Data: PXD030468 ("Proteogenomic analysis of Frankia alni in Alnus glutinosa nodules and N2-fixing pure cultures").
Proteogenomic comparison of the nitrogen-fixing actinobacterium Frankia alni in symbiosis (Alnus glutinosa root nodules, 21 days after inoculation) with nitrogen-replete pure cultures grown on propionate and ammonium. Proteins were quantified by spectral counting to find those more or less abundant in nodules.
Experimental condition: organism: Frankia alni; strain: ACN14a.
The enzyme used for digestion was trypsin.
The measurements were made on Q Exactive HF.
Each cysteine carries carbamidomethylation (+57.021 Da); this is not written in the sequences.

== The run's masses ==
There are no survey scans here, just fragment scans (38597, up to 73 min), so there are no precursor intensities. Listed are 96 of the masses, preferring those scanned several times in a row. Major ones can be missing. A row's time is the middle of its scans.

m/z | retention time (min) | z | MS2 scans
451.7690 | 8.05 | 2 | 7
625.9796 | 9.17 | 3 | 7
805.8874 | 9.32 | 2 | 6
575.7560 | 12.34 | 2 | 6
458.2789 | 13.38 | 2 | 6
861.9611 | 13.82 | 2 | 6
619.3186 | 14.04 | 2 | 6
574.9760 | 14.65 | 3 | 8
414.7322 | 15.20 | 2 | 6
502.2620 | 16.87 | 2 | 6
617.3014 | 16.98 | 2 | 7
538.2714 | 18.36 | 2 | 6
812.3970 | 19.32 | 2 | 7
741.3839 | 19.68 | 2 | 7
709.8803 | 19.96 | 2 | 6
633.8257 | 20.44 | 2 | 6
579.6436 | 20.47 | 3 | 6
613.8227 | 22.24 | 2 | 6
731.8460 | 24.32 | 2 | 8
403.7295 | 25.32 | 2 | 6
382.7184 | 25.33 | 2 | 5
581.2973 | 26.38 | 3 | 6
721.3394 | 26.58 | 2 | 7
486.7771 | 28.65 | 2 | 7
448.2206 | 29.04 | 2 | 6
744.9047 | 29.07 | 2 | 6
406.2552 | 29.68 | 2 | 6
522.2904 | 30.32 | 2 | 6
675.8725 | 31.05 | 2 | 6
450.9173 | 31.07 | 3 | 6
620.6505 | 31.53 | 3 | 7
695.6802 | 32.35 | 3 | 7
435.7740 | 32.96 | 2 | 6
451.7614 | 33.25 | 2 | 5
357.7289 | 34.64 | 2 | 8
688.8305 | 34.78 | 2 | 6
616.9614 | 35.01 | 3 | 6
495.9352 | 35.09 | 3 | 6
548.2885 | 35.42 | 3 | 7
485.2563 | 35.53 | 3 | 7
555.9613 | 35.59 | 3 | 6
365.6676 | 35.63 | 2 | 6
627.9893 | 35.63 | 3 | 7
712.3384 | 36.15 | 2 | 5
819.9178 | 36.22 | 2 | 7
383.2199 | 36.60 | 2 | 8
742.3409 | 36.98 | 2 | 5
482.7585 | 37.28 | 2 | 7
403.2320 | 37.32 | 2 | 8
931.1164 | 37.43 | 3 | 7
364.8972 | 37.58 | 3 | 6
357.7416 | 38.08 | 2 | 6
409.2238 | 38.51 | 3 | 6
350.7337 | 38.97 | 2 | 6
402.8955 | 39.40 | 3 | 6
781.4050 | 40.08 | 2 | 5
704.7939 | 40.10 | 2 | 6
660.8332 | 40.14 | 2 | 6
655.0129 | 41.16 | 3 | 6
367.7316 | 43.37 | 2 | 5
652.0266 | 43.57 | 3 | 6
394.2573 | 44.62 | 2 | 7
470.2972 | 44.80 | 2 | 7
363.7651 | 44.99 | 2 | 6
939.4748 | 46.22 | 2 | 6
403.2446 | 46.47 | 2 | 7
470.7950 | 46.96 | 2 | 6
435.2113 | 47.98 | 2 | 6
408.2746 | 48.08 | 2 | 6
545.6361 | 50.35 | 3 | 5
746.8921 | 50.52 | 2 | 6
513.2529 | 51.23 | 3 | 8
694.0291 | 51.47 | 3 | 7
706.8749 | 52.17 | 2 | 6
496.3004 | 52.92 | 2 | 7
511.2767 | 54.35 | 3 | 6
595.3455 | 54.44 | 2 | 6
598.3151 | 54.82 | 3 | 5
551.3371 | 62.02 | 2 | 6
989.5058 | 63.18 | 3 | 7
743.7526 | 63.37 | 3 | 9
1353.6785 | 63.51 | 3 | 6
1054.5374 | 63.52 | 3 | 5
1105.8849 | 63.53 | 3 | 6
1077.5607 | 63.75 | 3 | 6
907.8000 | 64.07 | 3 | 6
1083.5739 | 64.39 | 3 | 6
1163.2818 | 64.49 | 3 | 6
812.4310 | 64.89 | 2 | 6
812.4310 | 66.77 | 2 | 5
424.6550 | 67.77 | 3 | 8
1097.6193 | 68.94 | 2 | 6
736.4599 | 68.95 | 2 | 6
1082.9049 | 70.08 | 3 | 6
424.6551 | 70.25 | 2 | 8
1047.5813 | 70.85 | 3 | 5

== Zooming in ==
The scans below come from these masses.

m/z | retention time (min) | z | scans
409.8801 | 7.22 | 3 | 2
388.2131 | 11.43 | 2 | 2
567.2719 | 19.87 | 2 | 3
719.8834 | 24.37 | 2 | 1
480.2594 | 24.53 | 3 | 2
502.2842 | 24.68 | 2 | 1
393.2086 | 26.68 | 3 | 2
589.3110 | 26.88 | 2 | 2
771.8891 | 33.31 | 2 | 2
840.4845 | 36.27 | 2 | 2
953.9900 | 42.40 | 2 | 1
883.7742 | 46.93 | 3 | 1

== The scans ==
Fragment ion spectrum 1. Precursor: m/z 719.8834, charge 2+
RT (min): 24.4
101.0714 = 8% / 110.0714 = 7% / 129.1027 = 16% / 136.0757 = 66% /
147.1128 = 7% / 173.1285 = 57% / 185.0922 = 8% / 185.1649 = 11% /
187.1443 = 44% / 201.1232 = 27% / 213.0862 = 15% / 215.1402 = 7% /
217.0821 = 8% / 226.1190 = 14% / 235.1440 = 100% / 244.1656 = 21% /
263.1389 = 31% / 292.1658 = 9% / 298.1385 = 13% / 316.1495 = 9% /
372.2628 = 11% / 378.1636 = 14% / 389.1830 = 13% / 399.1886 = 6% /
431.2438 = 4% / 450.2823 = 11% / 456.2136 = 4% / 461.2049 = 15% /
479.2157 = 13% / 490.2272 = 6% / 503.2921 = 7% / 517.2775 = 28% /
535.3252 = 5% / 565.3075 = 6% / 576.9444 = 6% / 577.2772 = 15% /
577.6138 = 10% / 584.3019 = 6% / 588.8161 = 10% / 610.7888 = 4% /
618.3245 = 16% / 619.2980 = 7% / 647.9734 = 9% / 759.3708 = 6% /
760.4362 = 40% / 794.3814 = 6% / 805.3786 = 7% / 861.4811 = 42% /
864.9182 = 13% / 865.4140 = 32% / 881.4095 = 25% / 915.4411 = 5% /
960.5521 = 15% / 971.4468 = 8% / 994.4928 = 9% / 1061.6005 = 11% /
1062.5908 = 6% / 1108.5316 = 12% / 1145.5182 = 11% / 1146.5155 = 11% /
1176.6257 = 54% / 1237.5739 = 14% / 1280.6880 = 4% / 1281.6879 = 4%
Candidates, best first:
1. YVDTVTPQYKPK	very strong, 99%
Peak assignments: 101.0714 [immonium Q], 129.1027 [y_1-18], 136.0757 [immonium Y], 147.1128 [y_1], 173.1285 [int(TV-28)], 201.1232 [int(TV)], 217.0821 [int(DT)], 226.1190 [int(PQ)], 235.1440 [a_2], 244.1656 [y_2], 263.1389 [b_2], 292.1658 [int(YK)], 298.1385 [int(VDT-18)], 316.1495 [int(VDT)], 372.2628 [y_3], 378.1636 [b_3], 389.1830 [int(PQY)], 431.2438 [y_7(2+)], 461.2049 [b_4-18], 479.2157 [b_4], 490.2272 [int(TPQY)], 517.2775 [int(PQYK)], 535.3252 [y_4], 588.8161 [y_10(2+)], 760.4362 [y_6], 861.4811 [y_7], 960.5521 [y_8], 1061.6005 [y_9], 1176.6257 [y_10]

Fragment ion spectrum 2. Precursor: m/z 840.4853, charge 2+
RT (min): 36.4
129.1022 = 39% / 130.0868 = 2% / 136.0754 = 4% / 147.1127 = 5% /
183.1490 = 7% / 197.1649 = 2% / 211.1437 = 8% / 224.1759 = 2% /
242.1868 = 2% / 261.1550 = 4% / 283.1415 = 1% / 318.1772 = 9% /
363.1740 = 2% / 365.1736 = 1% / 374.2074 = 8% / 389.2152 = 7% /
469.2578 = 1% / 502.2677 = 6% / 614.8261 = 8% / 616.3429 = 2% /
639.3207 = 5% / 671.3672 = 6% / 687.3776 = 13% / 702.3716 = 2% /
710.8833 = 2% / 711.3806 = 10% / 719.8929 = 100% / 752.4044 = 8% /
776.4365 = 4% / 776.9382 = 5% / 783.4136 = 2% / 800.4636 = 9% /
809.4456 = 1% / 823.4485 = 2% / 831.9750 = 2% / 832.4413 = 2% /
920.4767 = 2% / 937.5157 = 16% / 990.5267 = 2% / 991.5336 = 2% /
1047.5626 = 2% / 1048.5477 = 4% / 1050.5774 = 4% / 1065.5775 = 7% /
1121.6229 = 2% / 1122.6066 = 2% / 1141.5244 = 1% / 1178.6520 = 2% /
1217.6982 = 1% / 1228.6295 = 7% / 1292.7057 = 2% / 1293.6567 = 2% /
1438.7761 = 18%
Candidates, best first:
1. KIPLYQHIANLAGNK	very strong, 99%
Peak assignments: 129.1022 [y_1-18], 130.0868 [y_1-17], 136.0754 [immonium Y], 147.1127 [y_1], 183.1490 [int(IP-28)], 211.1437 [int(IP)], 224.1759 [b_2-18], 242.1868 [b_2], 261.1550 [y_2], 318.1772 [y_3], 374.2074 [int(PLY)], 389.2152 [y_4], 469.2578 [y_9(2+)], 502.2677 [int(PLYQ)], 614.8261 [y_11(2+)], 616.3429 [y_6], 639.3207 [int(PLYQH)], 671.3672 [y_12(2+)], 687.3776 [y_7], 711.3806 [y_13-17(2+)], 719.8929 [y_13(2+)], 752.4044 [int(PLYQHI)], 776.4365 [y_14(2+)], 776.9382 [y_14(2+) iso1], 800.4636 [y_8], 831.9750 [precursor-17(2+)], 937.5157 [y_9], 1048.5477 [y_10-17], 1065.5775 [y_10], 1178.6520 [b_10], 1228.6295 [y_11], 1438.7761 [y_13]

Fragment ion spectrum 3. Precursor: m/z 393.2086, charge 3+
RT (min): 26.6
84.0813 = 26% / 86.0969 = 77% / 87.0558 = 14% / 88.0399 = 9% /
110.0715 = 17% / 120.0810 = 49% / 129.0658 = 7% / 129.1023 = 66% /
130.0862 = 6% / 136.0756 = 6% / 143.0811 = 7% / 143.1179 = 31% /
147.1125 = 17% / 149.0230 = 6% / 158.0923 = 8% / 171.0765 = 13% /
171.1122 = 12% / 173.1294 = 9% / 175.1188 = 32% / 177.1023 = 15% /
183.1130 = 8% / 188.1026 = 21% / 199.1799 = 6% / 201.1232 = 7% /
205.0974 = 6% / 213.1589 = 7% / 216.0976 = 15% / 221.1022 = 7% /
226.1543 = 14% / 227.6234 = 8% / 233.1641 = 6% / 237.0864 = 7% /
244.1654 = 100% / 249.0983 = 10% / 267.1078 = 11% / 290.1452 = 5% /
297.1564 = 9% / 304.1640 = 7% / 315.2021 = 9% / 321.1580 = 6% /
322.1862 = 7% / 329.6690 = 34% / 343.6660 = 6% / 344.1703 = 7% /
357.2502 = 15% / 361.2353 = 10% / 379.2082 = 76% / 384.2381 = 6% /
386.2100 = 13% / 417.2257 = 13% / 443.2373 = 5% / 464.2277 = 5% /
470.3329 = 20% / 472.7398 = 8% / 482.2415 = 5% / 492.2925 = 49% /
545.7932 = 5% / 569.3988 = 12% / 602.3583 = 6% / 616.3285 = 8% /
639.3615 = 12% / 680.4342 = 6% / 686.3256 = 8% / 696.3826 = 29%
Candidates, best first:
1. SKEHGFLGFR	very strong, 99%
Peak assignments: 84.0813 [immonium K-17], 86.0969 [immonium L/I], 110.0715 [immonium H], 120.0810 [immonium F], 158.0923 [y_1-17], 175.1188 [y_1], 322.1862 [y_2], 343.6660 [b_6(2+)], 379.2082 [y_3], 417.2257 [y_7(2+)], 464.2277 [b_4-18], 472.7398 [y_8-18(2+)], 492.2925 [y_4], 545.7932 [y_9(2+)], 639.3615 [y_5], 686.3256 [b_6], 696.3826 [y_6]

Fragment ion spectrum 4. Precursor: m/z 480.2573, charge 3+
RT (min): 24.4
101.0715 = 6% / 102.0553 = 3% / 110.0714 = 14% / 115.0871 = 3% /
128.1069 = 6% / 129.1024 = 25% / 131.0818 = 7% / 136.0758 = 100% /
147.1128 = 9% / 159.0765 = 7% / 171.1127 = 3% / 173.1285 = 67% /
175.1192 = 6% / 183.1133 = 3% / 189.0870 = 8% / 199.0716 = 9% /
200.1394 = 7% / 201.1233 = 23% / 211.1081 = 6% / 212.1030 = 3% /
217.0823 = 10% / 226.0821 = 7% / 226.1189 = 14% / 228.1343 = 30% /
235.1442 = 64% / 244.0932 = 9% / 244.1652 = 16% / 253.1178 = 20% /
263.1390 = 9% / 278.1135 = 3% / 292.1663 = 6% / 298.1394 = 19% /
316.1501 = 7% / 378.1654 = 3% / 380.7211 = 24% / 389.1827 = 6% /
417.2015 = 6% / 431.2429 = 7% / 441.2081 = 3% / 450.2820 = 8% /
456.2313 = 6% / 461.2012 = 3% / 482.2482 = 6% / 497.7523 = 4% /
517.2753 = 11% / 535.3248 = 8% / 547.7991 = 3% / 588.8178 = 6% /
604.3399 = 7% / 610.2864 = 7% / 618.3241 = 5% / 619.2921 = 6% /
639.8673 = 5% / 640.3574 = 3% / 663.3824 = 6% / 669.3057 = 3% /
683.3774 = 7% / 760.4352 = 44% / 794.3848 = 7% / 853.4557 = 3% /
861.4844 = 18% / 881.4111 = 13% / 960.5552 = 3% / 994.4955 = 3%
The same neutral mass as scan 1, in a different charge state and at about the same time. Recurring here: scan 1's y_1, y_2, y_4, y_6, y_7, y_7(2+), y_8 and y_10(2+).
Candidates, best first:
1. YVDTVTPQYKPK	very strong, 99%
Peak assignments: 101.0715 [immonium Q], 129.1024 [y_1-18], 136.0758 [immonium Y], 147.1128 [y_1], 173.1285 [int(TV-28)], 183.1133 [int(TV-18)], 189.0870 [int(DT-28)], 199.0716 [int(DT-18)], 201.1233 [int(TV)], 217.0823 [int(DT)], 226.1189 [int(PQ)], 235.1442 [a_2], 244.1652 [y_2], 263.1390 [b_2], 292.1663 [int(YK)], 298.1394 [int(VDT-18)], 316.1501 [int(VDT)], 378.1654 [b_3], 380.7211 [y_6(2+)], 389.1827 [int(PQY)], 431.2429 [y_7(2+)], 461.2012 [b_4-18], 517.2753 [int(PQYK)], 535.3248 [y_4], 588.8178 [y_10(2+)], 663.3824 [y_5], 760.4352 [y_6], 861.4844 [y_7], 960.5552 [y_8]

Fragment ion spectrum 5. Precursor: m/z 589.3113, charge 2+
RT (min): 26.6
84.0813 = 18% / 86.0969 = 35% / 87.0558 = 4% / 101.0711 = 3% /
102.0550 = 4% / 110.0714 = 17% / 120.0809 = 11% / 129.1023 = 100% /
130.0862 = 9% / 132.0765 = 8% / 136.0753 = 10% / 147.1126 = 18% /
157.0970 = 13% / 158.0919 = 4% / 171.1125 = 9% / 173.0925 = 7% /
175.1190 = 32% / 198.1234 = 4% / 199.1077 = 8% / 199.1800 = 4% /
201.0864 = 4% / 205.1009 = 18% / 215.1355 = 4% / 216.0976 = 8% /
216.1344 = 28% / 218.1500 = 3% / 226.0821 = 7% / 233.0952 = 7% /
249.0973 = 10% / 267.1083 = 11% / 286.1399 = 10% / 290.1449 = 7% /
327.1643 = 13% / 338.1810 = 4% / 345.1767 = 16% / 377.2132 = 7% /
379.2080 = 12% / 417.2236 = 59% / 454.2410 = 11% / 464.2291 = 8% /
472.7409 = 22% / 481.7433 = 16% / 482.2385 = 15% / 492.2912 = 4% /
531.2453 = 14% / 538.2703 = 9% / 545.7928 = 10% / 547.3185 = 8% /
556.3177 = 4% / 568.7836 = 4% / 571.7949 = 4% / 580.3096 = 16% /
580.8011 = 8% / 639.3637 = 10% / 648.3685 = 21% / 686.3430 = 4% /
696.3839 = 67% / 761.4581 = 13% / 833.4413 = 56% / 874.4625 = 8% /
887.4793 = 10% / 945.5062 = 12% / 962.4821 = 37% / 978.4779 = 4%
Same neutral mass as scan 3, in a different charge state and at about the same time. Recurring here: that scan's y_1, y_3, y_4, y_5, y_6, y_7(2+) and y_9(2+).
Candidates, best first:
1. SKEHGFLGFR	very strong, 99%
Peak assignments: 84.0813 [immonium K-17], 86.0969 [immonium L/I], 102.0550 [immonium E], 110.0714 [immonium H], 120.0809 [immonium F], 158.0919 [y_1-17], 171.1125 [int(LG)], 175.1190 [y_1], 198.1234 [b_2-18], 199.1077 [b_2-17], 216.1344 [b_2], 249.0973 [int(EH-18)], 267.1083 [int(EH)], 327.1643 [b_3-18], 345.1767 [b_3], 379.2080 [y_3], 417.2236 [y_7(2+)], 454.2410 [a_4], 464.2291 [b_4-18], 472.7409 [y_8-18(2+)], 481.7433 [y_8(2+)], 482.2385 [b_4], 492.2912 [y_4], 545.7928 [y_9(2+)], 580.3096 [precursor-18(2+)], 580.8011 [precursor-17(2+)], 639.3637 [y_5], 696.3839 [y_6], 833.4413 [y_7], 962.4821 [y_8]

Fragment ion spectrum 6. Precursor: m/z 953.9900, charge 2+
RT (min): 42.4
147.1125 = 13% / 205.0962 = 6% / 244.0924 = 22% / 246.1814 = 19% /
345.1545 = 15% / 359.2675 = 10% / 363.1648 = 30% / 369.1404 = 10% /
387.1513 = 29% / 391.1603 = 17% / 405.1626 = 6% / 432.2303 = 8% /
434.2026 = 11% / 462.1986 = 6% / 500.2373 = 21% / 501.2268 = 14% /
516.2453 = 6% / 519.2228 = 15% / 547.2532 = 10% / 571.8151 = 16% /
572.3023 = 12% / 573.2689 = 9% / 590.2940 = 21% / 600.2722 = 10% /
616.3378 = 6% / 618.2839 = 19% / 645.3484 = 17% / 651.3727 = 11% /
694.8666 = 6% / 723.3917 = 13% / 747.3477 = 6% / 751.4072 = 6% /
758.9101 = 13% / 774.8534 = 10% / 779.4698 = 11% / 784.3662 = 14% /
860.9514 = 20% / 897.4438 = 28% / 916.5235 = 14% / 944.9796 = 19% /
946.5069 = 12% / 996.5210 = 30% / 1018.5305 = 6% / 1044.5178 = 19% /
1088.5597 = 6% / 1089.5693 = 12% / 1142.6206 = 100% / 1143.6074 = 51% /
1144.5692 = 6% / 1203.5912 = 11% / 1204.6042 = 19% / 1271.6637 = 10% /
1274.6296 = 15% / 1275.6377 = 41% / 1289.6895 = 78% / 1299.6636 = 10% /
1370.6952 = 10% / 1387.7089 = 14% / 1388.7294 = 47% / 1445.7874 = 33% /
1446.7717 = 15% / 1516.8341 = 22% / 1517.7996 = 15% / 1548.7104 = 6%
Candidates, best first:
1. ADGFAGVFPEHKYEIVK	very strong, 99%
Peak assignments: 147.1125 [y_1], 205.0962 [int(GF)], 244.0924 [b_3], 246.1814 [y_2], 359.2675 [y_3], 363.1648 [a_4], 391.1603 [b_4], 434.2026 [a_5], 462.1986 [b_5], 519.2228 [b_6], 571.8151 [y_9(2+)], 590.2940 [a_7], 600.2722 [b_7-18], 618.2839 [b_7], 645.3484 [y_10(2+)], 651.3727 [y_5], 723.3917 [y_12(2+)], 747.3477 [b_8-18], 758.9101 [y_13(2+)], 774.8534 [b_14(2+)], 779.4698 [y_6], 784.3662 [int(PEHKYE)], 860.9514 [y_15(2+)], 916.5235 [y_7], 944.9796 [precursor-18(2+)], 1142.6206 [y_9], 1271.6637 [y_10-18], 1289.6895 [y_10], 1445.7874 [y_12], 1516.8341 [y_13], 1548.7104 [b_14]

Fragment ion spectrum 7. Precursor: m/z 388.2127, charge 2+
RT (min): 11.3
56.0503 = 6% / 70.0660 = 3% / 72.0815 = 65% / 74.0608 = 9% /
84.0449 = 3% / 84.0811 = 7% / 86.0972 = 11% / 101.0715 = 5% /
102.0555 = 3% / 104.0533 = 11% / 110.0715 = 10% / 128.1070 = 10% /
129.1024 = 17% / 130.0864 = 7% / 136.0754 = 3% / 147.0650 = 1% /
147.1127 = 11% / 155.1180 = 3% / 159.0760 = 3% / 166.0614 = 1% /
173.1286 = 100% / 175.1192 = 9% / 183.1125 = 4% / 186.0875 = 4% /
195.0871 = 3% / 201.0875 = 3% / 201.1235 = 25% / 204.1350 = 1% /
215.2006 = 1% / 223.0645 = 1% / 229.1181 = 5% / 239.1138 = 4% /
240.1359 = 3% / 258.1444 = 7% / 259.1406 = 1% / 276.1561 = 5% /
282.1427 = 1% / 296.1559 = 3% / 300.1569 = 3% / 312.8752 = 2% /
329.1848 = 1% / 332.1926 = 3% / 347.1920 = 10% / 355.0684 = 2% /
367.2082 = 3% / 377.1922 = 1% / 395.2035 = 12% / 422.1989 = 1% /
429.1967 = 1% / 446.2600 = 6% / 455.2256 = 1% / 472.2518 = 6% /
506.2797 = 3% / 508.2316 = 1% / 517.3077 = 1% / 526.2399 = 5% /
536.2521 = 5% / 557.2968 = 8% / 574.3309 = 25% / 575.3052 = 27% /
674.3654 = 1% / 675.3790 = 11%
Candidates, best first: no reliable match

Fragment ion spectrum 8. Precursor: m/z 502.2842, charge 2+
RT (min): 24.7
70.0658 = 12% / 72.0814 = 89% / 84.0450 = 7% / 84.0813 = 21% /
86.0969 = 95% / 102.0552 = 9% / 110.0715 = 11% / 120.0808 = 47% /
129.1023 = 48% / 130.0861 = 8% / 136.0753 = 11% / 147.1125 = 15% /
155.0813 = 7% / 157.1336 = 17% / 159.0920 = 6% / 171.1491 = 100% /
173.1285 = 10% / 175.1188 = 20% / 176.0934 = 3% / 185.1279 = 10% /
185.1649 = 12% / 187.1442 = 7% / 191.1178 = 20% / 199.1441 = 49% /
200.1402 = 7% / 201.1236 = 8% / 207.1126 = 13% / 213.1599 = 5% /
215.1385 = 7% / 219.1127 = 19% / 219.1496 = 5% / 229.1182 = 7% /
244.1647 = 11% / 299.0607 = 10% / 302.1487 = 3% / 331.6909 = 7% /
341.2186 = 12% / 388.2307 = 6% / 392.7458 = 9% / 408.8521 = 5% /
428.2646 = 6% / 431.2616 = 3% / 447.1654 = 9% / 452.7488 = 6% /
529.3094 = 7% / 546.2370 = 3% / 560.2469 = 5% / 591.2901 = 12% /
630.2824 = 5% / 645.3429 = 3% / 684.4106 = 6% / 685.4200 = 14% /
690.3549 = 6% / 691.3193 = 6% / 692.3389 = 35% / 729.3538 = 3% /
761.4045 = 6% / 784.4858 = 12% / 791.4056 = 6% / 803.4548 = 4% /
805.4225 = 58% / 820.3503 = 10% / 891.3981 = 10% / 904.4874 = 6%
Candidates, best first:
1. VVITCNAVK	very strong, 99%
Peak assignments: 72.0814 [immonium V], 84.0813 [immonium K-17], 86.0969 [immonium L/I], 129.1023 [y_1-18], 130.0861 [y_1-17], 147.1125 [y_1], 171.1491 [a_2], 185.1649 [int(VI-28)], 187.1442 [int(IT-28)], 199.1441 [b_2], 213.1599 [int(VI)], 215.1385 [int(IT)], 431.2616 [y_4], 447.1654 [int(TCNA)], 452.7488 [y_8(2+)], 591.2901 [y_5], 692.3389 [y_6], 805.4225 [y_7], 904.4874 [y_8]

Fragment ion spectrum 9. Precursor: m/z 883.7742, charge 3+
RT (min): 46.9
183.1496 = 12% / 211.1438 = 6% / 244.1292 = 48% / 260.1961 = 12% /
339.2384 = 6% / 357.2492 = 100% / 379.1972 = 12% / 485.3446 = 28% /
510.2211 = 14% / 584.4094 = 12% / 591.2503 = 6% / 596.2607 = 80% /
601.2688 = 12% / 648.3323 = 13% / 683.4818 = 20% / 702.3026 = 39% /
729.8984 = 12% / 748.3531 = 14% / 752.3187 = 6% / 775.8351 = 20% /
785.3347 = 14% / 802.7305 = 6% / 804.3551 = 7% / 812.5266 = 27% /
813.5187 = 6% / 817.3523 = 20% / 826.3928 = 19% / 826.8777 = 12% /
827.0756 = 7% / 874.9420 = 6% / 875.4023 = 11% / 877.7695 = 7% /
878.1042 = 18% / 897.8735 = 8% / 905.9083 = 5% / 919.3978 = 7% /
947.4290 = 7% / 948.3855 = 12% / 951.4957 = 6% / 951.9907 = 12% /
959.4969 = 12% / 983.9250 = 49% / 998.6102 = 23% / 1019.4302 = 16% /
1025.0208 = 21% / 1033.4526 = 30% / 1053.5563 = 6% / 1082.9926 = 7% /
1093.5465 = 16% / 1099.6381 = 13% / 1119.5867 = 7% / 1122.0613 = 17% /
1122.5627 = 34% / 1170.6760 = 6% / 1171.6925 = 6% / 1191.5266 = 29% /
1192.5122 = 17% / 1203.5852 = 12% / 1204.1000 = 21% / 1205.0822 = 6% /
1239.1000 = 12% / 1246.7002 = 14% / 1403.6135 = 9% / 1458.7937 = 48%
Candidates, best first:
1. TAAYGHFGRDDPDFTWEVVKPLK	very strong, 99%
Peak assignments: 183.1496 [int(PL-28)], 211.1438 [int(PL)], 244.1292 [b_3], 260.1961 [y_2], 339.2384 [y_3-18], 357.2492 [y_3], 485.3446 [y_4], 584.4094 [y_5], 596.2607 [b_11(2+)], 601.2688 [b_6], 683.4818 [y_6], 702.3026 [b_13(2+)], 729.8984 [y_12(2+)], 748.3531 [b_7], 775.8351 [b_14(2+)], 802.7305 [y_20(3+)], 812.5266 [y_7], 817.3523 [b_15-18(2+)], 877.7695 [precursor-18(3+)], 878.1042 [precursor-17(3+)], 919.3978 [b_16(2+)], 951.4957 [y_16(2+)], 951.9907 [y_16(2+) iso1], 983.9250 [b_17(2+)], 998.6102 [y_8], 1025.0208 [y_17(2+)], 1033.4526 [b_18(2+)], 1082.9926 [b_19(2+)], 1093.5465 [y_18(2+)], 1099.6381 [y_9], 1122.0613 [y_19(2+)], 1122.5627 [y_19(2+) iso1], 1191.5266 [b_11], 1203.5852 [y_20(2+)], 1239.1000 [y_21(2+)], 1246.7002 [y_10], 1403.6135 [b_13], 1458.7937 [y_12]

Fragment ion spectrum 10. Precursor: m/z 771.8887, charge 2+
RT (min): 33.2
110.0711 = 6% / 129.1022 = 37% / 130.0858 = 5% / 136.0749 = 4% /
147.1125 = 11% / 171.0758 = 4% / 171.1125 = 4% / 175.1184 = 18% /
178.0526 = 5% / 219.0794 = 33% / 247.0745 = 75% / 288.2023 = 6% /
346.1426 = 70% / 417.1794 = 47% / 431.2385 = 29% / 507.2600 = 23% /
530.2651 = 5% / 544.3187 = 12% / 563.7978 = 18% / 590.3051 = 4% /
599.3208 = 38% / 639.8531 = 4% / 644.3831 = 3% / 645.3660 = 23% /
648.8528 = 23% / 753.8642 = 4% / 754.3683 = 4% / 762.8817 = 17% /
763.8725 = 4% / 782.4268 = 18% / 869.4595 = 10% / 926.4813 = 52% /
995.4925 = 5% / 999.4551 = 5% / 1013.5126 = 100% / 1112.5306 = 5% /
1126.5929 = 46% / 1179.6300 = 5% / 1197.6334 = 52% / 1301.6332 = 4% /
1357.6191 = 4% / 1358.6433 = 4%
Candidates, best first:
1. DMVALSGSHTIGQAR	very strong, 99%
Peak assignments: 110.0711 [immonium H], 171.1125 [int(VA)], 175.1184 [y_1], 219.0794 [a_2], 247.0745 [b_2], 346.1426 [b_3], 417.1794 [b_4], 431.2385 [y_4], 507.2600 [y_10(2+)], 530.2651 [b_5], 544.3187 [y_5], 563.7978 [y_11(2+)], 599.3208 [y_12(2+)], 639.8531 [y_13-18(2+)], 645.3660 [y_6], 648.8528 [y_13(2+)], 762.8817 [precursor-18(2+)], 782.4268 [y_7], 869.4595 [y_8], 926.4813 [y_9], 995.4925 [y_10-18], 999.4551 [b_10], 1013.5126 [y_10], 1112.5306 [b_11], 1126.5929 [y_11], 1179.6300 [y_12-18], 1197.6334 [y_12]

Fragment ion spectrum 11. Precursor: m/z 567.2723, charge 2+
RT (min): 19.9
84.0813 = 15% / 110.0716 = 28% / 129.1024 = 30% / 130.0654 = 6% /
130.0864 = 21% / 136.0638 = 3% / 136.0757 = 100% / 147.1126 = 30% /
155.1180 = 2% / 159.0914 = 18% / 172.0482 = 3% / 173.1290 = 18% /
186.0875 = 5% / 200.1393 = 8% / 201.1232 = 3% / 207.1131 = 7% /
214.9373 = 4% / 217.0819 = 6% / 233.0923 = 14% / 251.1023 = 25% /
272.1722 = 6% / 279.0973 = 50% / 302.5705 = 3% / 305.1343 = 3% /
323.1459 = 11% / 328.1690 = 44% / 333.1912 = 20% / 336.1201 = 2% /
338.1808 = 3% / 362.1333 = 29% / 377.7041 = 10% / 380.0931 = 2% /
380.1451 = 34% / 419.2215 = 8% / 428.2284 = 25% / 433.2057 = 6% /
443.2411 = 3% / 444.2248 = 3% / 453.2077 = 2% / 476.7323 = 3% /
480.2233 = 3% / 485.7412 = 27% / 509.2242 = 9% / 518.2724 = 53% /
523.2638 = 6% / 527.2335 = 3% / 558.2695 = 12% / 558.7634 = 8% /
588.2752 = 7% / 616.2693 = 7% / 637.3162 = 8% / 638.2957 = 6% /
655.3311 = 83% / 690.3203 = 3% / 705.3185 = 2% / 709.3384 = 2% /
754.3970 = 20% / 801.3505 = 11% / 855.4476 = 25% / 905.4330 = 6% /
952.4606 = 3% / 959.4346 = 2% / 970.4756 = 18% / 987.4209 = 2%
Candidates, best first:
1. YDTVHGQWK	very strong, 99%
Peak assignments: 84.0813 [immonium K-17], 110.0716 [immonium H], 129.1024 [y_1-18], 130.0864 [y_1-17], 136.0757 [immonium Y], 147.1126 [y_1], 159.0914 [immonium W], 173.1290 [int(TV-28)], 186.0875 [int(GQ)], 201.1232 [int(TV)], 217.0819 [int(DT)], 251.1023 [a_2], 279.0973 [b_2], 323.1459 [int(HGQ)], 328.1690 [y_5(2+)], 333.1912 [y_2], 338.1808 [int(TVH)], 362.1333 [b_3-18], 377.7041 [y_6(2+)], 380.1451 [b_3], 419.2215 [y_7-18(2+)], 428.2284 [y_7(2+)], 443.2411 [y_3-18], 444.2248 [y_3-17], 453.2077 [int(DTVH)], 476.7323 [y_8-18(2+)], 485.7412 [y_8(2+)], 509.2242 [int(HGQW)], 518.2724 [y_4], 558.2695 [precursor-18(2+)], 558.7634 [precursor-17(2+)], 588.2752 [a_5], 616.2693 [b_5], 655.3311 [y_5], 754.3970 [y_6], 801.3505 [b_7], 855.4476 [y_7], 952.4606 [y_8-18], 959.4346 [a_8], 970.4756 [y_8], 987.4209 [b_8]

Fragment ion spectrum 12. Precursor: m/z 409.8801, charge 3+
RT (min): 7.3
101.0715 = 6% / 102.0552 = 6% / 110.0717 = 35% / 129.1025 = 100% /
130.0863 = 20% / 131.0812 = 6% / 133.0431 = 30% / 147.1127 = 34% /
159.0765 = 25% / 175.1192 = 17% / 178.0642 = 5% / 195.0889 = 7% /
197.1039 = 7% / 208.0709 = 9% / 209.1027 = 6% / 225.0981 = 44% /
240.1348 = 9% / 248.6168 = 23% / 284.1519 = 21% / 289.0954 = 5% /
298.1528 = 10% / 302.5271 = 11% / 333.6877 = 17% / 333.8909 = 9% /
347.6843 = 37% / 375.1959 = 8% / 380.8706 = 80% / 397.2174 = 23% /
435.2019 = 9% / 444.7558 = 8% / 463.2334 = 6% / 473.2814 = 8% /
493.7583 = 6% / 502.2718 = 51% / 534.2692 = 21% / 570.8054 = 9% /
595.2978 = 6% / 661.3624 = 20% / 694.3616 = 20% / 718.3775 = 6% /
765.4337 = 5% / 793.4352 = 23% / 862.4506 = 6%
Candidates, best first:
1. SHDRVVVCQK	very strong, 99%
Peak assignments: 101.0715 [immonium Q], 110.0717 [immonium H], 129.1025 [y_1-18], 130.0863 [y_1-17], 133.0431 [immonium C(cam)], 147.1127 [y_1], 197.1039 [a_2], 225.0981 [b_2], 248.6168 [b_4(2+)], 289.0954 [int(CQ)], 298.1528 [b_5(2+)], 347.6843 [b_6(2+)], 380.8706 [y_9(3+)], 397.2174 [b_7(2+)], 435.2019 [y_3], 444.7558 [y_7(2+)], 493.7583 [y_8-17(2+)], 502.2718 [y_8(2+)], 534.2692 [y_4], 570.8054 [y_9(2+)], 595.2978 [b_5], 694.3616 [b_6], 765.4337 [a_7], 793.4352 [b_7]

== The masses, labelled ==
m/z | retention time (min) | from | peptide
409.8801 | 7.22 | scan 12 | SHDRVVVCQK
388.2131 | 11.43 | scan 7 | unassigned
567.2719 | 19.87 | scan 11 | YDTVHGQWK
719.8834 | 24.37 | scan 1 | YVDTVTPQYKPK
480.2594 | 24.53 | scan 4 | YVDTVTPQYKPK
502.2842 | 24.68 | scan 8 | VVITCNAVK
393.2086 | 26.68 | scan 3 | SKEHGFLGFR
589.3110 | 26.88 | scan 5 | SKEHGFLGFR
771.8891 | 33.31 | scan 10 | DMVALSGSHTIGQAR
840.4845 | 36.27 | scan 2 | KIPLYQHIANLAGNK
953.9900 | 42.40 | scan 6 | ADGFAGVFPEHKYEIVK
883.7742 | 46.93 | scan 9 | TAAYGHFGRDDPDFTWEVVKPLK